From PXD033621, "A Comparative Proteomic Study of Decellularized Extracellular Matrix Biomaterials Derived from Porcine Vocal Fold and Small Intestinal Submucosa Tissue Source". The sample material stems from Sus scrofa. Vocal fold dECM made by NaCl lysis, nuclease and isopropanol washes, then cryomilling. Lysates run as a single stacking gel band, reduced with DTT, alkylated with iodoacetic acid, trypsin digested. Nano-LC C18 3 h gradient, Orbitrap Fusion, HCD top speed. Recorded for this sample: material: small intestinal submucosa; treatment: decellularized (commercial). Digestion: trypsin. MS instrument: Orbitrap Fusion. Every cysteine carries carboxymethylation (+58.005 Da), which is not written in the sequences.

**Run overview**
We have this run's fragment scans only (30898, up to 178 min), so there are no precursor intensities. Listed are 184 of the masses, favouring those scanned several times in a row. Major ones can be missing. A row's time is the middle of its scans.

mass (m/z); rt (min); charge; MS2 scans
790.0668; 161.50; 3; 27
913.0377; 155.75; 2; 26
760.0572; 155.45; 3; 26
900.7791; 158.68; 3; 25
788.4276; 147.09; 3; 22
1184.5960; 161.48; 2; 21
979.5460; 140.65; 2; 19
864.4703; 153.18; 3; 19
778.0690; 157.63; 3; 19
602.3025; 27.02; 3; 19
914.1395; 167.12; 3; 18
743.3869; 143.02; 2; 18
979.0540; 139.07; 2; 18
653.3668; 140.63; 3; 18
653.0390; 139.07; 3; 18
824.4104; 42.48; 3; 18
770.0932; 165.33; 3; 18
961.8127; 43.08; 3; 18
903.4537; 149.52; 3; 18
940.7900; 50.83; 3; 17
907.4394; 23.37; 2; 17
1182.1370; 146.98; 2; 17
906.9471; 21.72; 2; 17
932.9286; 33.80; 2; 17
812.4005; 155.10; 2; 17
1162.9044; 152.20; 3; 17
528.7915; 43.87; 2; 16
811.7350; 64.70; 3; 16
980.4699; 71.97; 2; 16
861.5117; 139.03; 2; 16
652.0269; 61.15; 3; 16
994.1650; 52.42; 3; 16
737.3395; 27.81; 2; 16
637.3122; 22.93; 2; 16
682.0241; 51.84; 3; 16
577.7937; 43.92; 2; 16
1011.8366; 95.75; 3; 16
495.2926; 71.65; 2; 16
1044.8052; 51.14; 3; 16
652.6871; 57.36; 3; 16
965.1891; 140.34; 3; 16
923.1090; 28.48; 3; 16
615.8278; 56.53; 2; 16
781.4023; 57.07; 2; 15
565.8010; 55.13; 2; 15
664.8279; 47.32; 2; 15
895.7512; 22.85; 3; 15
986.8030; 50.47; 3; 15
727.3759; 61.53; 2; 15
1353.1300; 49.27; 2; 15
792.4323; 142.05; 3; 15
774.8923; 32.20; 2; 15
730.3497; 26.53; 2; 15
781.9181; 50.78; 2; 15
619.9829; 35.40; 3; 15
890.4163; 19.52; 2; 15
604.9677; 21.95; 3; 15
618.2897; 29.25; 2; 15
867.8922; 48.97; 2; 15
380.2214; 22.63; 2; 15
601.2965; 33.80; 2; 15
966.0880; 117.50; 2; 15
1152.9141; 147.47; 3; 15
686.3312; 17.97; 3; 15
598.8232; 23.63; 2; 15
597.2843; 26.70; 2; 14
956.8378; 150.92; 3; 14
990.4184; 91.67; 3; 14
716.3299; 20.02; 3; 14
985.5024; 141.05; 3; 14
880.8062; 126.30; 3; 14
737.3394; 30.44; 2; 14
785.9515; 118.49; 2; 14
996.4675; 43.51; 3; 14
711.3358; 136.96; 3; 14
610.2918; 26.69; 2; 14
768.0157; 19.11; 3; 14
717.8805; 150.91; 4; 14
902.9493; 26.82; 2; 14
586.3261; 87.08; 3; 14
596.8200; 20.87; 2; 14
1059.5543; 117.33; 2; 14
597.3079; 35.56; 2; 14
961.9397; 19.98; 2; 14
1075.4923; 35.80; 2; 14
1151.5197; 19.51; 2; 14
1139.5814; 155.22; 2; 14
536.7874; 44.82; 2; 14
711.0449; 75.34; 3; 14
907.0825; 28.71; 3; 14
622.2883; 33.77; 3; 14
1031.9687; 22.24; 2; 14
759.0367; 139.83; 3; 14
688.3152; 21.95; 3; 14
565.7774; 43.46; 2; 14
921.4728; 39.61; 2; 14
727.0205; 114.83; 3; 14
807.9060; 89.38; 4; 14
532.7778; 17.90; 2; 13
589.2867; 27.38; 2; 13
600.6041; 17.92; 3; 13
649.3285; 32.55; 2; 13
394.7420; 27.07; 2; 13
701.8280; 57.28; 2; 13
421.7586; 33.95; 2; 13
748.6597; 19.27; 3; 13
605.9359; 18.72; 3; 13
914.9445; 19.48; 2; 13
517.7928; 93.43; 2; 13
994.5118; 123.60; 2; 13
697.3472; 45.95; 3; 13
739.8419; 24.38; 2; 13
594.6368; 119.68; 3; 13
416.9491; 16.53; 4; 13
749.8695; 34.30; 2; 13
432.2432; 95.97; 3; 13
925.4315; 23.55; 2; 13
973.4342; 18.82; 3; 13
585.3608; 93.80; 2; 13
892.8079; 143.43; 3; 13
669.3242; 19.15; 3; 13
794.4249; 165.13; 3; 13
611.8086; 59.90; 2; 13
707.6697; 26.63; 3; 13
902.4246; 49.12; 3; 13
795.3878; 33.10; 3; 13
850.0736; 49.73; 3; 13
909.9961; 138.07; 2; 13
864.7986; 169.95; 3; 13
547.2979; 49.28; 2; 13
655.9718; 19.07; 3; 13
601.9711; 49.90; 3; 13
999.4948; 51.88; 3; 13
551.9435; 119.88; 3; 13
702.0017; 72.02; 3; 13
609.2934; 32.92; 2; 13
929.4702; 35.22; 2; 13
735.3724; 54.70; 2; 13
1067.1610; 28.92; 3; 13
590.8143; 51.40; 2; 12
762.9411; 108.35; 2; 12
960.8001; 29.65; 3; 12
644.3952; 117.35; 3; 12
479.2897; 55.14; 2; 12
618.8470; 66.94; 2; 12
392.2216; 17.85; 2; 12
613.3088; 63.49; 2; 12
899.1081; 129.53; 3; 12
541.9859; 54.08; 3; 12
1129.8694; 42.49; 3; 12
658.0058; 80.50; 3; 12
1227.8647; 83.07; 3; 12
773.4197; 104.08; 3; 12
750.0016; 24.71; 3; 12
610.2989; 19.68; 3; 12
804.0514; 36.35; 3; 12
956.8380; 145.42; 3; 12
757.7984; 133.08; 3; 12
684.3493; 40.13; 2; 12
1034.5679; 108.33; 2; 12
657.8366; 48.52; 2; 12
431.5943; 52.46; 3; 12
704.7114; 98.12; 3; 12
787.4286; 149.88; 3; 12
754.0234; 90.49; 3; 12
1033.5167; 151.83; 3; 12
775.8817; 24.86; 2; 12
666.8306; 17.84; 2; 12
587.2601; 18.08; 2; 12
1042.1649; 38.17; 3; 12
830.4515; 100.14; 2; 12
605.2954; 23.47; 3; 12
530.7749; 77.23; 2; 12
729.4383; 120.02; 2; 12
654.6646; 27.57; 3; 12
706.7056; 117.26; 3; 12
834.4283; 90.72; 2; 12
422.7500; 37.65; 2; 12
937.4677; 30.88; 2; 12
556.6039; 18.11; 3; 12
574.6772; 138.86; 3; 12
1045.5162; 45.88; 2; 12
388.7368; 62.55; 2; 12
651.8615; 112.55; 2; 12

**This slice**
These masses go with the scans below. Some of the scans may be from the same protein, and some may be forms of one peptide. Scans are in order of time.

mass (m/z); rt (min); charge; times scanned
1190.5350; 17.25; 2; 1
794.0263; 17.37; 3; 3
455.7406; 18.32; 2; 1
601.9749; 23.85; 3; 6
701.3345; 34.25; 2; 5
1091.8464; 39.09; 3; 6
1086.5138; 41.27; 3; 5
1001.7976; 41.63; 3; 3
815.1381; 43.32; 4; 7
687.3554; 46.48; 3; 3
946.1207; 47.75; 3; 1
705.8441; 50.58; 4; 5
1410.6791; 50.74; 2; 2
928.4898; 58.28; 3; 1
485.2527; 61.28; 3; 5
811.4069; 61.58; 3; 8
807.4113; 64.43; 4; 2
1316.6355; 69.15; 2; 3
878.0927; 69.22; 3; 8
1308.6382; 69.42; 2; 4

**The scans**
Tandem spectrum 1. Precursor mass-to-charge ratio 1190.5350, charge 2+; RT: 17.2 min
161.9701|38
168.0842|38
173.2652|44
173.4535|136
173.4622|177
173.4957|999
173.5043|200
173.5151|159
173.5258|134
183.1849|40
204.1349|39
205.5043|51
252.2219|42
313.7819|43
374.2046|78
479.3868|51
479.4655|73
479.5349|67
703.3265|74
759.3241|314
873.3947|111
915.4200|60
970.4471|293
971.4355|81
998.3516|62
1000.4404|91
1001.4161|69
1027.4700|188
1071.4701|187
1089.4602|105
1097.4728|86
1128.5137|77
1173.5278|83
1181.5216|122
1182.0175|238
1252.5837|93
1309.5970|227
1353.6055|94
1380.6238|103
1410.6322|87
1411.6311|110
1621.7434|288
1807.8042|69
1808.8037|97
Putative IDs:
1. GESGNKGEP[Oxidation]GAAGPQGPP[Oxidation]GPSGEEGK (confidence 0.40)
Source protein: Collagen type I alpha 2 chain (COL1A2, A0A8W4FM91), if the peptide is right
Assigned peaks: 204.1349 -> y2; 703.3265 -> y7; 759.3241 -> b8; 873.3947 -> y9; 970.4471 -> y10; 1000.4404 -> b11; 1027.4700 -> y11; 1071.4701 -> b12; 1181.5216 -> precursor-H2O^2; 1182.0175 -> precursor-NH3^2; 1252.5837 -> y13; 1309.5970 -> y14; 1353.6055 -> b15; 1380.6238 -> y15; 1410.6322 -> b16; 1411.6311 -> b16 iso1; 1621.7434 -> y18; 1807.8042 -> y20; 1808.8037 -> y20 iso1

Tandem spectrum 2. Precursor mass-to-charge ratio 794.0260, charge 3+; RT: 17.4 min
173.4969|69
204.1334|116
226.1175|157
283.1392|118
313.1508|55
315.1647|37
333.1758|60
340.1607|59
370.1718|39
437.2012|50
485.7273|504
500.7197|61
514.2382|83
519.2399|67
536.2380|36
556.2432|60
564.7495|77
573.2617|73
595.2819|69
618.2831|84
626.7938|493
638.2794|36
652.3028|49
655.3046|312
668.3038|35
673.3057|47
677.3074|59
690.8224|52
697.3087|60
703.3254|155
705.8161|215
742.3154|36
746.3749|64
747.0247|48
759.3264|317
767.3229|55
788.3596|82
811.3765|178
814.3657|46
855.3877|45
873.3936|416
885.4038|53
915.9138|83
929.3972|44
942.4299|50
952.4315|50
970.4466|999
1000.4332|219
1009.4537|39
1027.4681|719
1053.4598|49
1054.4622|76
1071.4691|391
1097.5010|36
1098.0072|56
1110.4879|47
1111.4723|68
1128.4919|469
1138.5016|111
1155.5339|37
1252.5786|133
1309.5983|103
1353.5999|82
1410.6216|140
Putative IDs:
1. GESGNKGEP[Oxidation]GAAGPQGPP[Oxidation]GPSGEEGK (confidence 0.75)
Source protein: Collagen type I alpha 2 chain (COL1A2, A0A8W4FM91), if the peptide is right
Assigned peaks: 204.1334 -> y2; 226.1175 -> internal-PQ; 283.1392 -> internal-GPQ; 313.1508 -> internal-P[Oxidation]GAA; 315.1647 -> y3-H2O; 333.1758 -> y3; 340.1607 -> internal-GPQG; 370.1718 -> internal-P[Oxidation]GAAG; 437.2012 -> y9^2; 485.7273 -> y10^2; 500.7197 -> b11^2; 514.2382 -> y11^2; 519.2399 -> y5; 536.2380 -> b12^2; 564.7495 -> b13^2; 573.2617 -> b6; 618.2831 -> y13-NH3^2; 626.7938 -> y13^2; 655.3046 -> y14^2; 668.3038 -> b15-H2O^2; 677.3074 -> b15^2; 690.8224 -> y15^2; 697.3087 -> b16-NH3^2; 703.3254 -> y7; 705.8161 -> b16^2; 759.3264 -> b8; 811.3765 -> y18^2; 855.3877 -> y9-H2O; 873.3936 -> y9; 929.3972 -> b10; 952.4315 -> y10-H2O; 970.4466 -> y10; 1000.4332 -> b11; 1009.4537 -> y11-H2O; 1027.4681 -> y11; 1053.4598 -> b12-H2O; 1071.4691 -> b12; 1097.5010 -> y24^2; 1098.0072 -> y24^2 iso1; 1110.4879 -> b13-H2O; 1111.4723 -> b13-NH3; 1128.4919 -> b13; 1138.5016 -> y12-NH3; 1155.5339 -> y12; 1252.5786 -> y13; 1309.5983 -> y14; 1353.5999 -> b15; 1410.6216 -> b16

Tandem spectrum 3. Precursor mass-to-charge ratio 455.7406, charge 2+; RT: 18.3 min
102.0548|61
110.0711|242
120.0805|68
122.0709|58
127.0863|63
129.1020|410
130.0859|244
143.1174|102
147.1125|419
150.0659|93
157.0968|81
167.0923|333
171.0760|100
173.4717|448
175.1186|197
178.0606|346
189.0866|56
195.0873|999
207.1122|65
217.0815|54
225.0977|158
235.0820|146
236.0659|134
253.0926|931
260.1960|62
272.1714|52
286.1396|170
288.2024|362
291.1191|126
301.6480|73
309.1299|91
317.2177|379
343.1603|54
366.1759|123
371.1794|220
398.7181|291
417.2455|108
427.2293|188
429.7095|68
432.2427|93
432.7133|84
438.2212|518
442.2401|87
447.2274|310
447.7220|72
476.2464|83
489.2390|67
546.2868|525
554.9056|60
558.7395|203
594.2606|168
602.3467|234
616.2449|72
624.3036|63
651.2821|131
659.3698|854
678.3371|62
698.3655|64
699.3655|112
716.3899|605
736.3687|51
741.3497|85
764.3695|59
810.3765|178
Putative IDs:
1. GHNGLDGLK (confidence 0.99)
Source protein: Collagen type I alpha 2 chain (COL1A2, A0A8W4FM91)
Assigned peaks: 110.0711 -> immonium H; 129.1020 -> y1-H2O; 130.0859 -> y1-NH3; 147.1125 -> y1; 167.0923 -> a2; 195.0873 -> b2; 260.1960 -> y2; 286.1396 -> internal-GLD; 291.1191 -> b3-H2O; 309.1299 -> b3; 317.2177 -> y3; 343.1603 -> internal-GLDG; 427.2293 -> y8^2; 432.2427 -> y4; 447.2274 -> precursor-NH3^2; 594.2606 -> b6; 602.3467 -> y6; 651.2821 -> b7; 699.3655 -> y7-NH3; 716.3899 -> y7; 736.3687 -> a8; 764.3695 -> b8
Probable second peptide in the scan: DHIEEIR, 2+, precursor 456.23. Ions: 175.1186 -> y1; 253.0926 -> b2; 288.2024 -> y2; 366.1759 -> b3; 417.2455 -> y3; 546.2868 -> y4; 659.3698 -> y5

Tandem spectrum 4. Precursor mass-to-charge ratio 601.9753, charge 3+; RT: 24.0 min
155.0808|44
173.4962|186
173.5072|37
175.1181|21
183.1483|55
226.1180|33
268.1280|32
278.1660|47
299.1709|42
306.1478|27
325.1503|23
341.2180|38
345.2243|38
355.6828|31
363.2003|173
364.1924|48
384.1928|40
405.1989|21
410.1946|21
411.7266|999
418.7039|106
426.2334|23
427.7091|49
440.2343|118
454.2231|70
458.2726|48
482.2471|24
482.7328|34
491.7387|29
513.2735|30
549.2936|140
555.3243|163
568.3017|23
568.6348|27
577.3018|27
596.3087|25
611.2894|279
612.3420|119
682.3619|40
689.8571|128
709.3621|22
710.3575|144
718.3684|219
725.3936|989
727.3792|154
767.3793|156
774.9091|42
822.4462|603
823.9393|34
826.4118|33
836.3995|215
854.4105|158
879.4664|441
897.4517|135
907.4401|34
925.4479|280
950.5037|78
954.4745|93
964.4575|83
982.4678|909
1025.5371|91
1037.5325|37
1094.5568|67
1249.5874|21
Putative IDs:
1. RGPNGEVGSAGPP[Oxidation]GPP[Oxidation]GLR (confidence 0.90)
Source protein: Collagen type I alpha 2 chain (COL1A2, A0A8W4FM91)
Assigned peaks: 155.0808 -> internal-GP; 175.1181 -> y1; 226.1180 -> internal-AGP; 268.1280 -> internal-GPP[Oxidation]; 278.1660 -> y5^2; 306.1478 -> b6^2; 325.1503 -> internal-GPP[Oxidation]G; 345.2243 -> y3; 355.6828 -> b7^2; 363.2003 -> y7^2; 384.1928 -> b8^2; 411.7266 -> y8^2; 418.7039 -> b9-H2O^2; 427.7091 -> b9^2; 440.2343 -> y9^2; 454.2231 -> b10-H2O^2; 458.2726 -> y4; 482.2471 -> b5; 482.7328 -> b11-H2O^2; 491.7387 -> b11^2; 555.3243 -> y5; 611.2894 -> b6; 612.3420 -> y6; 682.3619 -> a7; 710.3575 -> b7; 725.3936 -> y7; 767.3793 -> b8; 822.4462 -> y8; 826.4118 -> a9; 836.3995 -> b9-H2O; 854.4105 -> b9; 879.4664 -> y9; 897.4517 -> a10; 907.4401 -> b10-H2O; 925.4479 -> b10; 950.5037 -> y10; 954.4745 -> a11; 964.4575 -> b11-H2O; 982.4678 -> b11; 1037.5325 -> y11; 1094.5568 -> y12; 1249.5874 -> b14

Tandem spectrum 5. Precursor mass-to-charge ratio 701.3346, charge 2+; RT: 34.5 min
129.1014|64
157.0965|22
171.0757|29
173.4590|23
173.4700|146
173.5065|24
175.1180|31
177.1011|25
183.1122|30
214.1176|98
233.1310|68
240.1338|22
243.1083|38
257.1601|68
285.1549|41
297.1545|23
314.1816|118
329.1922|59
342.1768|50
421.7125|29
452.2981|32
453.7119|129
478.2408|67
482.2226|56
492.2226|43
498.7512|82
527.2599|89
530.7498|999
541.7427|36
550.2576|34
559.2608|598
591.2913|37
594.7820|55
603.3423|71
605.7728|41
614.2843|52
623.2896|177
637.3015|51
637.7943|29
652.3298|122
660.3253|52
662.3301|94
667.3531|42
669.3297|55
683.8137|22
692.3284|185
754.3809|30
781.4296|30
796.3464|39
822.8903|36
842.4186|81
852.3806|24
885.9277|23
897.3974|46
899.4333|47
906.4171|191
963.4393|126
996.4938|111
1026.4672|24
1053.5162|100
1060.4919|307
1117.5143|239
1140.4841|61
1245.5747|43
Putative IDs:
1. GVGAGPGPM[Oxidation]GLM[Dioxidation]GPR (confidence 0.60)
2. GVGAGPGP[Oxidation]MGLM[Dioxidation]GPR (confidence 0.25)
The doubt is over which residue is modified.
Source protein: Collagen type I alpha 2 chain (COL1A2, A0A8W4FM91)
Assigned peaks, assuming the first: 129.1014 -> a2; 157.0965 -> b2; 175.1180 -> y1; 214.1176 -> b3; 257.1601 -> a4; 285.1549 -> b4; 314.1816 -> a5; 329.1922 -> y3; 342.1768 -> b5; 421.7125 -> y8-CH4SO^2; 453.7119 -> y8^2; 478.2408 -> b7-H2O; 482.2226 -> y9^2; 492.2226 -> y4; 498.7512 -> y10-CH4SO^2; 527.2599 -> y11-CH4SO^2; 530.7498 -> y10^2; 559.2608 -> y11^2; 591.2913 -> y13-CH4SO^2; 594.7820 -> y12^2; 623.2896 -> y13^2; 662.3301 -> y6; 692.3284 -> precursor-H2O^2; 842.4186 -> y8-CH4SO; 906.4171 -> y8; 963.4393 -> y9; 996.4938 -> y10-CH4SO; 1053.5162 -> y11-CH4SO; 1060.4919 -> y10; 1117.5143 -> y11; 1245.5747 -> y13

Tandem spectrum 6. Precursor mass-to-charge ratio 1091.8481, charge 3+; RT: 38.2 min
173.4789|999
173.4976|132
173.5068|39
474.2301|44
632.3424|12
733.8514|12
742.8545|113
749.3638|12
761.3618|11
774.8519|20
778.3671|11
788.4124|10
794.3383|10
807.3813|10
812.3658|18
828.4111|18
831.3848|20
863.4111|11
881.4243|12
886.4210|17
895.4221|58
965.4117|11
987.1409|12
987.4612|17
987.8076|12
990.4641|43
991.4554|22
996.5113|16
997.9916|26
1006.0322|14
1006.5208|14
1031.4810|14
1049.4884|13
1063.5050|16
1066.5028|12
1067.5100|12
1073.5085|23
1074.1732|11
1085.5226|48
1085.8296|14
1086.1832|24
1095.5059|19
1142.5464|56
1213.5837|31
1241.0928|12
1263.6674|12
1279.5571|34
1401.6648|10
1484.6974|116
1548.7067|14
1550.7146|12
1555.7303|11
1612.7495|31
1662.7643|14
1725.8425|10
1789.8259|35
Putative IDs:
1. GPSGP[Oxidation]P[Oxidation]GPDGNKGEP[Oxidation]GVLGAP[Oxidation]GTAGP[Oxidation]SGPSGLP[Oxidation]GER (confidence 0.10)
2. GPSGPP[Oxidation]GP[Oxidation]DGNKGEP[Oxidation]GVLGAP[Oxidation]GTAGP[Oxidation]SGPSGLP[Oxidation]GER (confidence 0.10)
3. GP[Oxidation]SGPP[Oxidation]GPDGNKGEP[Oxidation]GVLGAP[Oxidation]GTAGP[Oxidation]SGPSGLP[Oxidation]GER (confidence 0.10)
The doubt is over which residue is modified.
Source protein: Collagen type I alpha 2 chain (COL1A2, A0A8W4FM91), if the peptide is right
Assigned peaks, assuming the first: 474.2301 -> y4; 733.8514 -> y16-H2O^2; 742.8545 -> y16^2; 774.8519 -> b17^2; 778.3671 -> y17^2; 794.3383 -> b9; 828.4111 -> y8; 831.3848 -> b18^2; 863.4111 -> y19^2; 886.4210 -> b20-H2O^2; 895.4221 -> b20^2; 965.4117 -> b11; 997.9916 -> y22^2; 1066.5028 -> b24^2; 1067.5100 -> y11-H2O; 1085.5226 -> y11; 1085.8296 -> precursor-H2O^3; 1086.1832 -> precursor-NH3^3; 1142.5464 -> y12; 1213.5837 -> y13; 1279.5571 -> b14; 1484.6974 -> y16; 1548.7067 -> b17; 1555.7303 -> y17; 1612.7495 -> y18; 1725.8425 -> y19; 1789.8259 -> b20

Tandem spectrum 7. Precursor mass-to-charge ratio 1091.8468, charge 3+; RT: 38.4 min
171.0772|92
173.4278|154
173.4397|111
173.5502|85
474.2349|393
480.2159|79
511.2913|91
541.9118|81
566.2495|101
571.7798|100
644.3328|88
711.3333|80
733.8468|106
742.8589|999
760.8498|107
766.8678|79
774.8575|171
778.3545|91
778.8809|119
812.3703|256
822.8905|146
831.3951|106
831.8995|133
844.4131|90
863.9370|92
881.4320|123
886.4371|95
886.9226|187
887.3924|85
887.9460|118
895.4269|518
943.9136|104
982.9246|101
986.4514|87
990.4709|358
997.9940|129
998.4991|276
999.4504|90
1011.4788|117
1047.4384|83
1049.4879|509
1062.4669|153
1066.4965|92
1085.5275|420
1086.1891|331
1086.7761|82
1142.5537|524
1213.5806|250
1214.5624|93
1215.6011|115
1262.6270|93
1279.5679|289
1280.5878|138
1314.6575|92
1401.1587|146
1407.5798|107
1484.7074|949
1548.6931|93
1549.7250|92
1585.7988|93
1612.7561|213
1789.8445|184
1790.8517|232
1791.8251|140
Putative IDs:
1. GP[Oxidation]SGPP[Oxidation]GPDGNKGEP[Oxidation]GVLGAP[Oxidation]GTAGPSGP[Oxidation]SGLP[Oxidation]GER (confidence 0.20)
2. GPSGPP[Oxidation]GP[Oxidation]DGNKGEP[Oxidation]GVLGAP[Oxidation]GTAGPSGP[Oxidation]SGLP[Oxidation]GER (confidence 0.05)
The doubt is over which residue is modified.
Source protein: Collagen type I alpha 2 chain (COL1A2, A0A8W4FM91), if the peptide is right
Assigned peaks, assuming the first: 171.0772 -> b2; 474.2349 -> y4; 511.2913 -> internal-P[Oxidation]GVLGA; 571.7798 -> y12^2; 644.3328 -> y6; 733.8468 -> y16-H2O^2; 742.8589 -> y16^2; 774.8575 -> b17^2; 822.8905 -> b18-NH3^2; 831.3951 -> b18^2; 831.8995 -> b18^2 iso1; 844.4131 -> y8; 886.9226 -> b20-NH3^2; 895.4269 -> b20^2; 997.9940 -> y22^2; 998.4991 -> y22^2 iso1; 1066.4965 -> b24^2; 1085.5275 -> y11; 1086.1891 -> precursor-NH3^3; 1142.5537 -> y12; 1213.5806 -> y13; 1279.5679 -> b14; 1484.7074 -> y16; 1548.6931 -> b17; 1612.7561 -> y18; 1789.8445 -> b20; 1790.8517 -> b20 iso1

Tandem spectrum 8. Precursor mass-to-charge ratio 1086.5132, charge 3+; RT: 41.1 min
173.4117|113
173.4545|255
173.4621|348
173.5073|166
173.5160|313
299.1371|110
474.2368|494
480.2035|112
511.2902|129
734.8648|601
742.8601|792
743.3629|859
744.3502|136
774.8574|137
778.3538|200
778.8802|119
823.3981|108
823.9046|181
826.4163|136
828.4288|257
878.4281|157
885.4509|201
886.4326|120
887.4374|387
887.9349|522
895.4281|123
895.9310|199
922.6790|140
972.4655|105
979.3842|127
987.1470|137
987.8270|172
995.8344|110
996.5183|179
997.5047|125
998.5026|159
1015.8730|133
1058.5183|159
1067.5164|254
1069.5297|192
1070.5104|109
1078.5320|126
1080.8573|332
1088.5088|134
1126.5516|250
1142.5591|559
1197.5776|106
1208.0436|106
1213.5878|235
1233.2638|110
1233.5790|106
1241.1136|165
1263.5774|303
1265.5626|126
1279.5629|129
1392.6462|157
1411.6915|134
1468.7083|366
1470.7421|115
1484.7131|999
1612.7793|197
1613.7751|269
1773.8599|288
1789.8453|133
Putative IDs:
1. GPSGPP[Oxidation]GPDGNKGEP[Oxidation]GVLGAP[Oxidation]GTAGP[Oxidation]SGPSGLP[Oxidation]GER (confidence 0.30)
Source protein: Collagen type I alpha 2 chain (COL1A2, A0A8W4FM91), if the peptide is right
Assigned peaks: 299.1371 -> b4; 474.2368 -> y4; 511.2902 -> internal-P[Oxidation]GVLGA; 742.8601 -> y16^2; 743.3629 -> y16^2 iso1; 778.3538 -> b9; 823.3981 -> b18^2; 823.9046 -> b18^2 iso1; 828.4288 -> y8; 878.4281 -> b20-H2O^2; 885.4509 -> y9; 887.4374 -> b20^2; 887.9349 -> b20^2 iso1; 972.4655 -> y10; 1058.5183 -> b24^2; 1067.5164 -> y11-H2O; 1080.8573 -> precursor-NH3^3; 1142.5591 -> y12; 1213.5878 -> y13; 1263.5774 -> b14; 1392.6462 -> b32^2; 1468.7083 -> b34-H2O^2; 1484.7131 -> y16; 1612.7793 -> y18; 1613.7751 -> y18 iso1; 1773.8599 -> b20

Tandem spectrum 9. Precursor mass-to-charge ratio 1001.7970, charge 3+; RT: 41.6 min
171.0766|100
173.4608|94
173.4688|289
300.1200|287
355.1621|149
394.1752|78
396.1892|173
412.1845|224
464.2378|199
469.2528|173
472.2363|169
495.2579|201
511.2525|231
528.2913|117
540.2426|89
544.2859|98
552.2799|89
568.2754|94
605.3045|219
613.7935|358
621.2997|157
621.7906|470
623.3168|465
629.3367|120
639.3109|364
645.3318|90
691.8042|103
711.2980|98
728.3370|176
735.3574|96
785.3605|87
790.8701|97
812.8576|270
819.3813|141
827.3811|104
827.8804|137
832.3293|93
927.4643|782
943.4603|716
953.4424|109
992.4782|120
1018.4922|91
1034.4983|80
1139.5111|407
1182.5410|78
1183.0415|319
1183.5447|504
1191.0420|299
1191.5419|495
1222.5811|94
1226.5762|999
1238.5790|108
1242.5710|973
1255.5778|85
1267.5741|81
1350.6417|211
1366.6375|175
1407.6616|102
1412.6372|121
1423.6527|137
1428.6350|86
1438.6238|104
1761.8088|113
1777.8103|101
Putative IDs:
1. GP[Oxidation]P[Oxidation]GAVGAP[Oxidation]GPQGFQGPAGEP[Oxidation]GEP[Oxidation]GQTGPAGAR (confidence 0.25)
Source protein: Collagen type I alpha 2 chain (COL1A2, A0A8W4FM91), if the peptide is right
Assigned peaks: 171.0766 -> b2; 300.1200 -> internal-GEP[Oxidation]; 355.1621 -> internal-P[Oxidation]P[Oxidation]GA; 394.1752 -> b5-H2O; 396.1892 -> internal-P[Oxidation]GPQ; 412.1845 -> b5; 464.2378 -> y10^2; 511.2525 -> b6; 528.2913 -> y6; 568.2754 -> b7; 613.7935 -> y13^2; 621.2997 -> b8-H2O; 629.3367 -> y7; 639.3109 -> b8; 790.8701 -> y17^2; 819.3813 -> y18^2; 927.4643 -> y10; 1034.4983 -> b12; 1183.0415 -> y25^2; 1183.5447 -> y25^2 iso1; 1226.5762 -> y13; 1238.5790 -> b14; 1366.6375 -> b15; 1412.6372 -> y15; 1423.6527 -> b16; 1777.8103 -> b20

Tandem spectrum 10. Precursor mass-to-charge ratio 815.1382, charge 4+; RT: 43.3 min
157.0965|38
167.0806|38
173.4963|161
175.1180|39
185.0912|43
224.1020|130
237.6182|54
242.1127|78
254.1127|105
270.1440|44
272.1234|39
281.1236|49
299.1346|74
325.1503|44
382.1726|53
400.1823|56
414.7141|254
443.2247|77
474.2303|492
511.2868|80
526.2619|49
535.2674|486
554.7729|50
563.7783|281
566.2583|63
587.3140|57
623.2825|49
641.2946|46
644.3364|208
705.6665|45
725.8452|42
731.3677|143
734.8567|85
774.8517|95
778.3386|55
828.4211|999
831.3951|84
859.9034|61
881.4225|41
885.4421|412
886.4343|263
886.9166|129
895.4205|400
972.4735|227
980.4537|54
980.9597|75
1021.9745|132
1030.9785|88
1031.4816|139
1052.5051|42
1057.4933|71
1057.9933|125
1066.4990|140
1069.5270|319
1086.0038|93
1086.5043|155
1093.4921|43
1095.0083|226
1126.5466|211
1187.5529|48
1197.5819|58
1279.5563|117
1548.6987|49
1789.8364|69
Putative IDs:
1. GPSGPP[Oxidation]GP[Oxidation]DGNKGEP[Oxidation]GVLGAP[Oxidation]GTAGPSGPSGLP[Oxidation]GER (confidence 0.60)
2. GPSGP[Oxidation]P[Oxidation]GPDGNKGEP[Oxidation]GVLGAP[Oxidation]GTAGPSGPSGLP[Oxidation]GER (confidence 0.10)
The doubt is over which residue is modified.
Source protein: Collagen type I alpha 2 chain (COL1A2, A0A8W4FM91), if the peptide is right
Assigned peaks, assuming the first: 157.0965 -> internal-GV; 167.0806 -> internal-PS-H2O; 175.1180 -> y1; 185.0912 -> internal-PS; 224.1020 -> b3-H2O; 237.6182 -> y4^2; 242.1127 -> b3; 254.1127 -> internal-P[Oxidation]GT-H2O; 270.1440 -> internal-P[Oxidation]GV; 272.1234 -> internal-P[Oxidation]GT; 281.1236 -> b4-H2O; 299.1346 -> b4; 325.1503 -> internal-GPP[Oxidation]G; 400.1823 -> internal-P[Oxidation]GTAG; 414.7141 -> y8^2; 443.2247 -> y9^2; 474.2303 -> y4; 511.2868 -> internal-P[Oxidation]GVLGA; 526.2619 -> y11-H2O^2; 535.2674 -> y11^2; 554.7729 -> y12-H2O^2; 563.7783 -> y12^2; 566.2583 -> b7; 587.3140 -> y5; 644.3364 -> y6; 725.8452 -> y16-H2O^2; 731.3677 -> y7; 734.8567 -> y16^2; 774.8517 -> b17^2; 828.4211 -> y8; 831.3951 -> b18^2; 859.9034 -> b19^2; 885.4421 -> y9; 895.4205 -> b20^2; 972.4735 -> y10; 980.4537 -> b22^2; 980.9597 -> b22^2 iso1; 1021.9745 -> b23-H2O^2; 1030.9785 -> b23^2; 1031.4816 -> b23^2 iso1; 1052.5051 -> y11-NH3; 1057.4933 -> b24-H2O^2; 1057.9933 -> b24-NH3^2; 1066.4990 -> b24^2; 1069.5270 -> y11; 1086.0038 -> b25-H2O^2; 1086.5043 -> b25-NH3^2; 1093.4921 -> b12; 1095.0083 -> b25^2; 1126.5466 -> y12; 1197.5819 -> y13; 1279.5563 -> b14; 1548.6987 -> b17; 1789.8364 -> b20

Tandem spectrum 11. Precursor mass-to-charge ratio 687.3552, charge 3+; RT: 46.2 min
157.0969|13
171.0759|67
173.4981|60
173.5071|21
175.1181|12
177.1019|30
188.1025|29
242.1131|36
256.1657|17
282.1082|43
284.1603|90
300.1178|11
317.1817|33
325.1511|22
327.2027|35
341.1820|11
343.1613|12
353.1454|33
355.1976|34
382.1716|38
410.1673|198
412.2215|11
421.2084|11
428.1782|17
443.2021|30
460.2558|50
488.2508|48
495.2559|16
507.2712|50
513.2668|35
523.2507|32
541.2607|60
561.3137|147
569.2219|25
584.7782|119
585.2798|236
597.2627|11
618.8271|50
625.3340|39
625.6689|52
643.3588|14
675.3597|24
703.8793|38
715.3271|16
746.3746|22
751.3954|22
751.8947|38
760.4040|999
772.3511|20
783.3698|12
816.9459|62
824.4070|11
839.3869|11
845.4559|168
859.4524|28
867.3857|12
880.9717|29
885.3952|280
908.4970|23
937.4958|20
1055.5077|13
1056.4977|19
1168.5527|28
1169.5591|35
Putative IDs:
1. EGP[Oxidation]AGLP[Oxidation]GIDGRP[Oxidation]GPIGPAGAR (confidence 0.65)
Source protein: Collagen type I alpha 2 chain (COL1A2, A0A8W4FM91), if the peptide is right
Assigned peaks: 171.0759 -> internal-GP[Oxidation]; 175.1181 -> y1; 242.1131 -> internal-GP[Oxidation]A; 282.1082 -> b3-H2O; 284.1603 -> internal-GLP[Oxidation]; 300.1178 -> b3; 341.1820 -> internal-GLP[Oxidation]G; 343.1613 -> internal-GIDG; 353.1454 -> b4-H2O; 355.1976 -> internal-P[Oxidation]AGL; 410.1673 -> b5-H2O; 428.1782 -> b5; 513.2668 -> a6; 523.2507 -> b6-H2O; 541.2607 -> b6; 561.3137 -> y12^2; 618.8271 -> y13^2; 625.3340 -> y20^3; 625.6689 -> y20^3 iso1; 703.8793 -> y15^2; 751.3954 -> y16-H2O^2; 751.8947 -> y16-NH3^2; 760.4040 -> y16^2; 816.9459 -> y17^2; 824.4070 -> b9; 845.4559 -> y18^2; 880.9717 -> y19^2; 908.4970 -> y10; 937.4958 -> y20^2

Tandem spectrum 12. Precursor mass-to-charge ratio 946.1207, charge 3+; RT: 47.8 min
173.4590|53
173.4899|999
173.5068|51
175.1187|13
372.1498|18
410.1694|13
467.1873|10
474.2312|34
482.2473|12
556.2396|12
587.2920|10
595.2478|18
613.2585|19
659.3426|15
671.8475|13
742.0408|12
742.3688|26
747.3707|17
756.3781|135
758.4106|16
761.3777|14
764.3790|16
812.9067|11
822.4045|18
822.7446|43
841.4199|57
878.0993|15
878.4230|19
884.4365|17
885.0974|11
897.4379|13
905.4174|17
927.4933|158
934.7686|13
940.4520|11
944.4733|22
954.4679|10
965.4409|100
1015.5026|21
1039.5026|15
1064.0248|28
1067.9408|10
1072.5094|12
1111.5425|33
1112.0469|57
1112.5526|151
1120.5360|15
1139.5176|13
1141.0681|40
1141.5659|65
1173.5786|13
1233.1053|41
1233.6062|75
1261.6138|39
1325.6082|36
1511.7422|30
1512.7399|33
Putative IDs:
1. GEQGP[Oxidation]AGPP[Oxidation]GFQGLP[Oxidation]GPAGTAGEVGKP[Oxidation]GER (confidence 0.70)
Source protein: Collagen type I alpha 2 chain (COL1A2, A0A8W4FM91), if the peptide is right
Assigned peaks: 175.1187 -> y1; 372.1498 -> b4; 467.1873 -> b5-H2O; 474.2312 -> y4; 556.2396 -> b6; 587.2920 -> y12^2; 595.2478 -> b7-H2O; 613.2585 -> b7; 659.3426 -> y6; 747.3707 -> y16-H2O^2; 756.3781 -> y16^2; 758.4106 -> y7; 812.9067 -> y17^2; 841.4199 -> y18^2; 940.4520 -> precursor-NH3^3; 944.4733 -> y9; 1015.5026 -> y10; 1064.0248 -> y22^2; 1112.5526 -> y23^2; 1141.0681 -> y24^2; 1141.5659 -> y24^2 iso1; 1173.5786 -> y12; 1233.1053 -> y26^2; 1233.6062 -> y26^2 iso1; 1261.6138 -> y27^2; 1325.6082 -> b14; 1511.7422 -> y16; 1512.7399 -> y16 iso1

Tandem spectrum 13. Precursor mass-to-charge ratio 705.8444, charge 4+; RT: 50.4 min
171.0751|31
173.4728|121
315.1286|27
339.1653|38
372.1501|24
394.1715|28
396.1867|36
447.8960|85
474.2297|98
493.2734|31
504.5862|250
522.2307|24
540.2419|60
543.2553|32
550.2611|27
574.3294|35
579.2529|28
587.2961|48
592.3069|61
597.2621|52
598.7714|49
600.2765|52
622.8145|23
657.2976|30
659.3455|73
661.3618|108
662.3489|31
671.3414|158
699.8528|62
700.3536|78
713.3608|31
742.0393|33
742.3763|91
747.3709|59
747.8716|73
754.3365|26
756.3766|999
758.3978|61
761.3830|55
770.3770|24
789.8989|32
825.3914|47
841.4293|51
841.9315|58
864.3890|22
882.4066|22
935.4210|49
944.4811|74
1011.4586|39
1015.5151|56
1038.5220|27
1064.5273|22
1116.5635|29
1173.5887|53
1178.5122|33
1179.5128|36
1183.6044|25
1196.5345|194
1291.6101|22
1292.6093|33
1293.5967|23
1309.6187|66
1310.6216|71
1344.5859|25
Putative IDs:
1. GEQGPAGPP[Oxidation]GFQGLP[Oxidation]GPAGTAGEVGKP[Oxidation]GER (confidence 0.65)
Source protein: Collagen type I alpha 2 chain (COL1A2, A0A8W4FM91), if the peptide is right
Assigned peaks: 171.0751 -> internal-P[Oxidation]G; 315.1286 -> b3; 339.1653 -> internal-AGPP[Oxidation]; 372.1501 -> b4; 396.1867 -> internal-P[Oxidation]GPAG; 447.8960 -> y14^3; 474.2297 -> y4; 504.5862 -> y16^3; 522.2307 -> b6-H2O; 540.2419 -> b6; 543.2553 -> internal-PP[Oxidation]GFQ; 579.2529 -> b7-H2O; 587.2961 -> y12^2; 597.2621 -> b7; 600.2765 -> internal-PP[Oxidation]GFQG; 622.8145 -> y13^2; 659.3455 -> y6; 671.3414 -> y14^2; 699.8528 -> y15^2; 700.3536 -> y15^2 iso1; 742.0393 -> y23^3; 747.3709 -> y16-H2O^2; 747.8716 -> y16-H2O^2 iso1; 756.3766 -> y16^2; 841.4293 -> y18^2; 841.9315 -> y18^2 iso1; 864.3890 -> b10; 944.4811 -> y9; 1011.4586 -> b11; 1015.5151 -> y10; 1116.5635 -> y11; 1173.5887 -> y12; 1178.5122 -> b13-H2O; 1179.5128 -> b13-NH3; 1196.5345 -> b13; 1291.6101 -> b14-H2O; 1292.6093 -> b14-H2O iso1; 1309.6187 -> b14; 1310.6216 -> b14 iso1

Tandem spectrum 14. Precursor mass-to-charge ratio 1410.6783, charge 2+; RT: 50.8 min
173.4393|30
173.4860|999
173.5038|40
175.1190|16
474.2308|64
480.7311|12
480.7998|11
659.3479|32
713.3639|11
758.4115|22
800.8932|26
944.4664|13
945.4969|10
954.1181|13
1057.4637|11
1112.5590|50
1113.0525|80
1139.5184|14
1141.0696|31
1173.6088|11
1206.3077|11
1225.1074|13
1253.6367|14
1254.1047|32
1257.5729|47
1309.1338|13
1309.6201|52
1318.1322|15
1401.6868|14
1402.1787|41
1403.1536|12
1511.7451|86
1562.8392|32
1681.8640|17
Putative IDs:
1. GEQGPAGPP[Oxidation]GFQGLP[Oxidation]GPAGTAGEVGKP[Oxidation]GER (confidence 0.35)
Source protein: Collagen type I alpha 2 chain (COL1A2, A0A8W4FM91), if the peptide is right
Assigned peaks: 175.1190 -> y1; 474.2308 -> y4; 659.3479 -> y6; 758.4115 -> y7; 944.4664 -> y9; 1112.5590 -> y23^2; 1113.0525 -> y23^2 iso1; 1139.5184 -> b12; 1141.0696 -> y24^2; 1173.6088 -> y12; 1225.1074 -> y26^2; 1253.6367 -> y27^2; 1309.1338 -> y28-NH3^2; 1309.6201 -> b14; 1401.6868 -> precursor-H2O^2; 1402.1787 -> precursor-NH3^2; 1511.7451 -> y16; 1681.8640 -> y18

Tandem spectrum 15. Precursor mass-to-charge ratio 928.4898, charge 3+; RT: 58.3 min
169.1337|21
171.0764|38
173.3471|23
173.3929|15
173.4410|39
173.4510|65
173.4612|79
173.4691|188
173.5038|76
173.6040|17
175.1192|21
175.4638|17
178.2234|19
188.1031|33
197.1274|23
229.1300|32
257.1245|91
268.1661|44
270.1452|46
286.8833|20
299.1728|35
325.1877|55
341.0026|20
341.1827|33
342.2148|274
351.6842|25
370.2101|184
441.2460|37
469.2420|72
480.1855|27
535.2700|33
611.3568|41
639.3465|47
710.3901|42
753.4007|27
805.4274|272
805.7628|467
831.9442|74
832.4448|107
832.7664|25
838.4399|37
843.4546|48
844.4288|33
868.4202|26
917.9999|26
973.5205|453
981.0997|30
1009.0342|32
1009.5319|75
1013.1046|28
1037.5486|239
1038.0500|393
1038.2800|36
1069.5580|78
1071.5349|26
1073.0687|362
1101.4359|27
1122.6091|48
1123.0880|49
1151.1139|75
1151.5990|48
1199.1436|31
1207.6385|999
Putative IDs:
1. GAAGLP[Oxidation]GVAGAP[Oxidation]GLP[Oxidation]GPRGIP[Oxidation]GPAGAAGATGAR (confidence 0.35)
Source protein: Collagen type I alpha 2 chain (COL1A2, A0A8W4FM91), if the peptide is right
Assigned peaks: 171.0764 -> internal-P[Oxidation]G; 175.1192 -> y1; 229.1300 -> y2-NH3; 257.1245 -> b4; 270.1452 -> internal-P[Oxidation]GV; 299.1728 -> internal-VAGA; 341.1827 -> internal-GLP[Oxidation]G; 342.2148 -> a5; 370.2101 -> b5; 469.2420 -> internal-P[Oxidation]GVAGA; 535.2700 -> y13^2; 611.3568 -> a8; 639.3465 -> b8; 710.3901 -> b9; 831.9442 -> y19^2; 832.4448 -> y19^2 iso1; 838.4399 -> b11; 973.5205 -> y22^2; 1009.0342 -> y23^2; 1009.5319 -> y23^2 iso1; 1037.5486 -> y24^2; 1038.0500 -> y24^2 iso1; 1069.5580 -> y13; 1073.0687 -> y25^2; 1122.6091 -> y26^2; 1151.1139 -> y27^2; 1199.1436 -> y28-NH3^2; 1207.6385 -> y28^2

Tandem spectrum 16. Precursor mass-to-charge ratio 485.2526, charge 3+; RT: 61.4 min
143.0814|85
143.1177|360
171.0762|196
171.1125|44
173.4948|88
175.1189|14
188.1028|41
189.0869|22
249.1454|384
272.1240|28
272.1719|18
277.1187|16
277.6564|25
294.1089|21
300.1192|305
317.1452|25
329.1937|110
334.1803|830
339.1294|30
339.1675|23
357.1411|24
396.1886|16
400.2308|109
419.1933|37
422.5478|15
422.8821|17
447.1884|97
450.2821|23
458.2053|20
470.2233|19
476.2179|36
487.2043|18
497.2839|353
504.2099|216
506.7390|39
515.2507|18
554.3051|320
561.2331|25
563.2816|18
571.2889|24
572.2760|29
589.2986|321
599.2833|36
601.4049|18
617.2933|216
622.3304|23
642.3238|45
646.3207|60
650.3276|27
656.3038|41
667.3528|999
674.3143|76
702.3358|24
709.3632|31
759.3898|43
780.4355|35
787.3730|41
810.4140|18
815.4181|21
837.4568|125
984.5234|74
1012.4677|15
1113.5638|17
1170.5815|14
Putative IDs:
1. GIP[Oxidation]GEFGLP[Oxidation]GPAGPR (confidence 0.90)
Source protein: Collagen type I alpha 2 chain (COL1A2, A0A8W4FM91)
Assigned peaks: 143.0814 -> internal-P[Oxidation]G-CO; 143.1177 -> a2; 171.0762 -> internal-P[Oxidation]G; 171.1125 -> b2; 175.1189 -> y1; 249.1454 -> y5^2; 272.1719 -> y2; 277.1187 -> internal-EF; 277.6564 -> y6^2; 300.1192 -> internal-P[Oxidation]GE; 329.1937 -> y3; 334.1803 -> y7^2; 339.1675 -> internal-P[Oxidation]GPA; 396.1886 -> internal-P[Oxidation]GPAG; 400.2308 -> y4; 447.1884 -> internal-P[Oxidation]GEF; 470.2233 -> b5; 497.2839 -> y5; 504.2099 -> internal-P[Oxidation]GEFG; 554.3051 -> y6; 589.2986 -> a6; 599.2833 -> b6-H2O; 617.2933 -> b6; 642.3238 -> y13^2; 646.3207 -> a7; 650.3276 -> y7-NH3; 656.3038 -> b7-H2O; 667.3528 -> y7; 674.3143 -> b7; 780.4355 -> y8; 837.4568 -> y9; 984.5234 -> y10; 1113.5638 -> y11; 1170.5815 -> y12

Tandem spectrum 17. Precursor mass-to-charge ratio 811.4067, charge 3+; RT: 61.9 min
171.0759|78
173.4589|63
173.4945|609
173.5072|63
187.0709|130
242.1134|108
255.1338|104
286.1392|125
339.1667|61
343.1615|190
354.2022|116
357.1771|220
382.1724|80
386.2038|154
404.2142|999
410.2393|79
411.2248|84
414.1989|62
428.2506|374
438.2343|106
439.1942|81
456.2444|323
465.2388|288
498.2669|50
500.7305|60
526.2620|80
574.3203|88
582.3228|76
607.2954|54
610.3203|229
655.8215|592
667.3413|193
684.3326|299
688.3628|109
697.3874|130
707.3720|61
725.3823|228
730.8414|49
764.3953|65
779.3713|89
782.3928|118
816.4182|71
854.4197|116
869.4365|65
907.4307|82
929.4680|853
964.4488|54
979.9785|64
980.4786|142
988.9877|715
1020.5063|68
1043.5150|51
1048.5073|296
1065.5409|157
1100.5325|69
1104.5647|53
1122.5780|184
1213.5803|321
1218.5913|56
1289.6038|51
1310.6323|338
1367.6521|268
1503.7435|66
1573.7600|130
Putative IDs: no peptide assigned

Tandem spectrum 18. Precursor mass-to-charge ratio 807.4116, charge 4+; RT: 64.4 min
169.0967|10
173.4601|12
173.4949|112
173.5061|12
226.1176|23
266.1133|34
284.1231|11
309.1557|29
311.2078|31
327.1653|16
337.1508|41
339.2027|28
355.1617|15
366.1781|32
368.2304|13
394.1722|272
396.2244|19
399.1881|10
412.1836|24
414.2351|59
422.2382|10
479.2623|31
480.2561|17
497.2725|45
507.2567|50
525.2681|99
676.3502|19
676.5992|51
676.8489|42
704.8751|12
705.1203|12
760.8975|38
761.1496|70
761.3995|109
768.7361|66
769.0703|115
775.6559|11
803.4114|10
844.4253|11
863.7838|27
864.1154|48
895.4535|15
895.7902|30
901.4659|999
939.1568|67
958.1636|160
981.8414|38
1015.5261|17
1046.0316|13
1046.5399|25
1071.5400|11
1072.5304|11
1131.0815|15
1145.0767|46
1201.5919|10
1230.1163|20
Putative IDs:
1. EGPAGLP[Oxidation]GIDGRP[Oxidation]GPIGPAGARGEP[Oxidation]GNIGFP[Oxidation]GPK (confidence 0.30)
Source protein: Collagen type I alpha 2 chain (COL1A2, A0A8W4FM91), if the peptide is right
Assigned peaks: 169.0967 -> internal-PA; 226.1176 -> internal-GPA; 266.1133 -> b3-H2O; 284.1231 -> b3; 327.1653 -> a4; 337.1508 -> b4-H2O; 339.2027 -> internal-PAGL; 355.1617 -> b4; 394.1722 -> b5-H2O; 396.2244 -> y4-H2O; 399.1881 -> internal-P[Oxidation]GID; 412.1836 -> b5; 414.2351 -> y4; 497.2725 -> a6; 507.2567 -> b6-H2O; 525.2681 -> b6; 760.8975 -> y32^4; 761.1496 -> y32^4 iso1; 761.3995 -> y32^4 iso2; 768.7361 -> y24^3; 769.0703 -> y24^3 iso1; 863.7838 -> y27^3; 864.1154 -> y27^3 iso1; 901.4659 -> y28^3; 939.1568 -> y29^3; 958.1636 -> y30^3; 981.8414 -> y31^3; 1015.5261 -> y10; 1046.0316 -> y22^2; 1046.5399 -> y22^2 iso1; 1201.5919 -> y12

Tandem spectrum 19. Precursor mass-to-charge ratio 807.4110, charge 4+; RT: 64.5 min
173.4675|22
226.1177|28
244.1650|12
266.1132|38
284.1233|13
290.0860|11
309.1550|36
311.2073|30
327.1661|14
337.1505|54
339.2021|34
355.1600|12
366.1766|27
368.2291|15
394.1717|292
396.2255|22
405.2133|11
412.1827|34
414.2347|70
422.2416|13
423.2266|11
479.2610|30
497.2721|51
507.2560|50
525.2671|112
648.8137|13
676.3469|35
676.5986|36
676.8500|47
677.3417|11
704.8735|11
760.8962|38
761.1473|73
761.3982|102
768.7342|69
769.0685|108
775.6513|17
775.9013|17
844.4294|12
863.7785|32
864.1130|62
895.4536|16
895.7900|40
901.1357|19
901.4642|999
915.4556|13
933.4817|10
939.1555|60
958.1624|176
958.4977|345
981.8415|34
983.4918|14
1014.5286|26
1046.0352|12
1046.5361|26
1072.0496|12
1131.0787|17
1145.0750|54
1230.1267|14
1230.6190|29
Putative IDs:
1. EGPAGLP[Oxidation]GIDGRP[Oxidation]GPIGPAGARGEP[Oxidation]GNIGFP[Oxidation]GPK (confidence 0.30)
Source protein: Collagen type I alpha 2 chain (COL1A2, A0A8W4FM91), if the peptide is right
Assigned peaks: 226.1177 -> internal-GPA; 244.1650 -> y2; 266.1132 -> b3-H2O; 284.1233 -> b3; 327.1661 -> a4; 337.1505 -> b4-H2O; 339.2021 -> internal-PAGL; 355.1600 -> b4; 394.1717 -> b5-H2O; 396.2255 -> y4-H2O; 412.1827 -> b5; 414.2347 -> y4; 423.2266 -> y8^2; 497.2721 -> a6; 507.2560 -> b6-H2O; 525.2671 -> b6; 760.8962 -> y32^4; 761.1473 -> y32^4 iso1; 761.3982 -> y32^4 iso2; 768.7342 -> y24^3; 769.0685 -> y24^3 iso1; 863.7785 -> y27^3; 864.1130 -> y27^3 iso1; 901.4642 -> y28^3; 939.1555 -> y29^3; 958.1624 -> y30^3; 958.4977 -> y30^3 iso1; 981.8415 -> y31^3; 1046.0352 -> y22^2; 1046.5361 -> y22^2 iso1

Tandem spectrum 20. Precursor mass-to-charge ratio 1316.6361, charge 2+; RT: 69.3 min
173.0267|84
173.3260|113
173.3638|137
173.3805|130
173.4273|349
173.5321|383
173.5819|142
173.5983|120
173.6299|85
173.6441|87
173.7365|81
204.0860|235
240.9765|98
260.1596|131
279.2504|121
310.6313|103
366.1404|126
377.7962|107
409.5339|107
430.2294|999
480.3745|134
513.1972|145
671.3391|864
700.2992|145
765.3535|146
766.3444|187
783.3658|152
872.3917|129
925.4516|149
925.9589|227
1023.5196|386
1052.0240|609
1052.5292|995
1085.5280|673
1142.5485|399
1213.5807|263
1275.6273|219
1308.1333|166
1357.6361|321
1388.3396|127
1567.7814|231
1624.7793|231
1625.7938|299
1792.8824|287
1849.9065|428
Putative IDs:
1. GNDGSVGPVGPAGPIGSAGPP[Oxidation]GFP[Oxidation]GAP[Oxidation]GP[Oxidation]K (confidence 0.35)
Source protein: Collagen type I alpha 2 chain (COL1A2, A0A8W4FM91), if the peptide is right
Assigned peaks: 260.1596 -> y2; 430.2294 -> y4; 513.1972 -> b6-NH3; 671.3391 -> y7; 765.3535 -> b9-H2O; 766.3444 -> b9-NH3; 783.3658 -> b9; 925.4516 -> y21^2; 925.9589 -> y21^2 iso1; 1023.5196 -> y23^2; 1052.0240 -> y24^2; 1052.5292 -> y24^2 iso1; 1085.5280 -> y11; 1142.5485 -> y12; 1213.5807 -> y13; 1275.6273 -> b15; 1308.1333 -> precursor-NH3^2; 1357.6361 -> y15; 1567.7814 -> y17; 1624.7793 -> y18; 1625.7938 -> y18 iso1; 1792.8824 -> y20; 1849.9065 -> y21

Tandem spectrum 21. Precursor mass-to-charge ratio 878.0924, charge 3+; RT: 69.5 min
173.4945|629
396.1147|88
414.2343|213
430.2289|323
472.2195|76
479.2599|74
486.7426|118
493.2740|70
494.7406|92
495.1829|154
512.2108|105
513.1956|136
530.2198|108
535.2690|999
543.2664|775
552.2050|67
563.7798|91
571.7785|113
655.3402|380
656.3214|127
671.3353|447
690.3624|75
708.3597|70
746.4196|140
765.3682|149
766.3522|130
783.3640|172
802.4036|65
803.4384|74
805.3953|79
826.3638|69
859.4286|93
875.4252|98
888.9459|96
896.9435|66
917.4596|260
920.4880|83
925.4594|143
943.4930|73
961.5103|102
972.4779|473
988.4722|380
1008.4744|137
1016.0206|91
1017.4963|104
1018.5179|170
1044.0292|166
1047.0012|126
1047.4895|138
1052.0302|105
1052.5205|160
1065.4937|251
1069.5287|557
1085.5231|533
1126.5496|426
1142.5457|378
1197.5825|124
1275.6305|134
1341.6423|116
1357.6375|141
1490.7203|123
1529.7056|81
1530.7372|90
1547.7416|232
Putative IDs:
1. GNDGSVGPVGPAGPIGSAGP[Oxidation]P[Oxidation]GFP[Oxidation]GAP[Oxidation]GPK (confidence 0.25)
Source protein: Collagen type I alpha 2 chain (COL1A2, A0A8W4FM91), if the peptide is right
Assigned peaks: 414.2343 -> y4; 479.2599 -> internal-PVGPAG; 486.7426 -> y10^2; 493.2740 -> internal-PAGPIG; 512.2108 -> b6-H2O; 513.1956 -> b6-NH3; 530.2198 -> b6; 543.2664 -> y11^2; 571.7785 -> y12^2; 655.3402 -> y7; 783.3640 -> b9; 802.4036 -> y8; 859.4286 -> y9; 896.9435 -> y20^2; 925.4594 -> y21^2; 972.4779 -> y10; 1008.4744 -> b12; 1047.4895 -> b13-H2O; 1052.0302 -> y24^2; 1065.4937 -> b13; 1085.5231 -> y11; 1142.5457 -> y12; 1275.6305 -> b15; 1357.6375 -> y15; 1490.7203 -> b18; 1547.7416 -> b19

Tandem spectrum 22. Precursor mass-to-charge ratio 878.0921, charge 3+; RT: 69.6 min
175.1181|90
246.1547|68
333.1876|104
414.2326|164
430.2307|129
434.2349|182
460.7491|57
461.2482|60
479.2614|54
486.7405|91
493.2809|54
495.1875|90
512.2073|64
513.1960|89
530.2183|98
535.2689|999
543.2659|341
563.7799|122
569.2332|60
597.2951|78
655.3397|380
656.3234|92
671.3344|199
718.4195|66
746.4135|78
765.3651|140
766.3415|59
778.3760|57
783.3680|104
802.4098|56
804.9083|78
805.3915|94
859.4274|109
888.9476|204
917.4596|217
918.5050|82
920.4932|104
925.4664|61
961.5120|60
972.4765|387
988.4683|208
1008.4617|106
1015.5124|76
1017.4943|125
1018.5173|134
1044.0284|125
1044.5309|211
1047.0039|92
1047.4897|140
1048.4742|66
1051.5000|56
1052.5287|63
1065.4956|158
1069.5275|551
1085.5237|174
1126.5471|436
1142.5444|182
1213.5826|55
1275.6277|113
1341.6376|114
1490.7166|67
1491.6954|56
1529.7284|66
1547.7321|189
Putative IDs:
1. GNDGSVGPVGPAGPIGSAGP[Oxidation]P[Oxidation]GFP[Oxidation]GAP[Oxidation]GPK (confidence 0.30)
2. GNDGSVGPVGPAGP[Oxidation]IGSAGPP[Oxidation]GFP[Oxidation]GAP[Oxidation]GPK (confidence 0.05)
The doubt is over which residue is modified.
Source protein: Collagen type I alpha 2 chain (COL1A2, A0A8W4FM91), if the peptide is right
Assigned peaks, assuming the first: 414.2326 -> y4; 479.2614 -> internal-PVGPAG; 486.7405 -> y10^2; 512.2073 -> b6-H2O; 513.1960 -> b6-NH3; 530.2183 -> b6; 543.2659 -> y11^2; 569.2332 -> b7-H2O; 655.3397 -> y7; 766.3415 -> b9-NH3; 783.3680 -> b9; 802.4098 -> y8; 859.4274 -> y9; 925.4664 -> y21^2; 972.4765 -> y10; 1008.4617 -> b12; 1047.4897 -> b13-H2O; 1048.4742 -> b13-NH3; 1065.4956 -> b13; 1085.5237 -> y11; 1142.5444 -> y12; 1213.5826 -> y13; 1275.6277 -> b15; 1490.7166 -> b18; 1529.7284 -> b19-H2O; 1547.7321 -> b19

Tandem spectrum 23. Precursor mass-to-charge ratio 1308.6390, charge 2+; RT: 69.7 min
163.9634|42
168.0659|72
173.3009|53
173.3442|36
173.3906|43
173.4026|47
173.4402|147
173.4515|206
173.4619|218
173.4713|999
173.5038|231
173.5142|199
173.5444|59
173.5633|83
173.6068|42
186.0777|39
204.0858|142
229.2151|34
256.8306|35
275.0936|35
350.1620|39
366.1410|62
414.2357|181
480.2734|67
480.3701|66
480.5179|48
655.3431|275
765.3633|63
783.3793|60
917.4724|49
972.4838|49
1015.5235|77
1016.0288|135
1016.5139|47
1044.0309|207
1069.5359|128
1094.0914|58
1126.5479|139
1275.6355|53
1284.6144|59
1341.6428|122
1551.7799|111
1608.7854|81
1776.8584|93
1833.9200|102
Putative IDs:
1. GNDGSVGPVGPAGPIGSAGPP[Oxidation]GFP[Oxidation]GAP[Oxidation]GPK (confidence 0.35)
Source protein: Collagen type I alpha 2 chain (COL1A2, A0A8W4FM91), if the peptide is right
Assigned peaks: 414.2357 -> y4; 655.3431 -> y7; 765.3633 -> b9-H2O; 917.4724 -> y21^2; 972.4838 -> y10; 1015.5235 -> y23^2; 1016.0288 -> y23^2 iso1; 1044.0309 -> y24^2; 1069.5359 -> y11; 1126.5479 -> y12; 1275.6355 -> b15; 1284.6144 -> y14; 1341.6428 -> y15; 1551.7799 -> y17; 1608.7854 -> y18; 1833.9200 -> y21

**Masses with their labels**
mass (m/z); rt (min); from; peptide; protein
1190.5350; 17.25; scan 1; GESGNKGEP[Oxidation]GAAGPQGPP[Oxidation]GPSGEEGK (only a guess); COL1A2, if the peptide is right
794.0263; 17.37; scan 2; GESGNKGEP[Oxidation]GAAGPQGPP[Oxidation]GPSGEEGK (uncertain); COL1A2, if the peptide is right
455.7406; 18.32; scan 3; GHNGLDGLK; COL1A2
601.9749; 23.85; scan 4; RGPNGEVGSAGPP[Oxidation]GPP[Oxidation]GLR; COL1A2
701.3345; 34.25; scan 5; GVGAGPGPM[Oxidation]GLM[Dioxidation]GPR (site uncertain); COL1A2
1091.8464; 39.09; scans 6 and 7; GP[Oxidation]SGPP[Oxidation]GPDGNKGEP[Oxidation]GVLGAP[Oxidation]GTAGPSGP[Oxidation]SGLP[Oxidation]GER (only a guess); COL1A2, if the peptide is right
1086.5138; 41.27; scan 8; GPSGPP[Oxidation]GPDGNKGEP[Oxidation]GVLGAP[Oxidation]GTAGP[Oxidation]SGPSGLP[Oxidation]GER (only a guess); COL1A2, if the peptide is right
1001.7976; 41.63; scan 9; GP[Oxidation]P[Oxidation]GAVGAP[Oxidation]GPQGFQGPAGEP[Oxidation]GEP[Oxidation]GQTGPAGAR (only a guess); COL1A2, if the peptide is right
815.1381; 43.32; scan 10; GPSGPP[Oxidation]GP[Oxidation]DGNKGEP[Oxidation]GVLGAP[Oxidation]GTAGPSGPSGLP[Oxidation]GER (uncertain); COL1A2, if the peptide is right
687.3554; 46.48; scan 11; EGP[Oxidation]AGLP[Oxidation]GIDGRP[Oxidation]GPIGPAGAR (uncertain); COL1A2, if the peptide is right
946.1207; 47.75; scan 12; GEQGP[Oxidation]AGPP[Oxidation]GFQGLP[Oxidation]GPAGTAGEVGKP[Oxidation]GER (uncertain); COL1A2, if the peptide is right
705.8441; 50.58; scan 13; GEQGPAGPP[Oxidation]GFQGLP[Oxidation]GPAGTAGEVGKP[Oxidation]GER (uncertain); COL1A2, if the peptide is right
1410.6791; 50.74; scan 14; GEQGPAGPP[Oxidation]GFQGLP[Oxidation]GPAGTAGEVGKP[Oxidation]GER (only a guess); COL1A2, if the peptide is right
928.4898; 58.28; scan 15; GAAGLP[Oxidation]GVAGAP[Oxidation]GLP[Oxidation]GPRGIP[Oxidation]GPAGAAGATGAR (only a guess); COL1A2, if the peptide is right
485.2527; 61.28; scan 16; GIP[Oxidation]GEFGLP[Oxidation]GPAGPR; COL1A2
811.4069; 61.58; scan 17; not assigned; -
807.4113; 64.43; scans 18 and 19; EGPAGLP[Oxidation]GIDGRP[Oxidation]GPIGPAGARGEP[Oxidation]GNIGFP[Oxidation]GPK (only a guess); COL1A2, if the peptide is right
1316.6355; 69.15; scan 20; GNDGSVGPVGPAGPIGSAGPP[Oxidation]GFP[Oxidation]GAP[Oxidation]GP[Oxidation]K (only a guess); COL1A2, if the peptide is right
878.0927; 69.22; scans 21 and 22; GNDGSVGPVGPAGPIGSAGP[Oxidation]P[Oxidation]GFP[Oxidation]GAP[Oxidation]GPK (only a guess); COL1A2, if the peptide is right
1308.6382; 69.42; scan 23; GNDGSVGPVGPAGPIGSAGPP[Oxidation]GFP[Oxidation]GAP[Oxidation]GPK (only a guess); COL1A2, if the peptide is right

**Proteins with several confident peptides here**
- Scans 3, 4, 5 and 16: 4 peptides of Collagen type I alpha 2 chain (COL1A2, A0A8W4FM91). These scans cover residues 87-101, 183-191, 383-401 and 576-590 of its 1367 residues. Scans 1, 2, 6, 7, 8, 9, 10, 11, 12, 13, 14, 15, 18, 19, 20, 21, 22 and 23 may belong here too.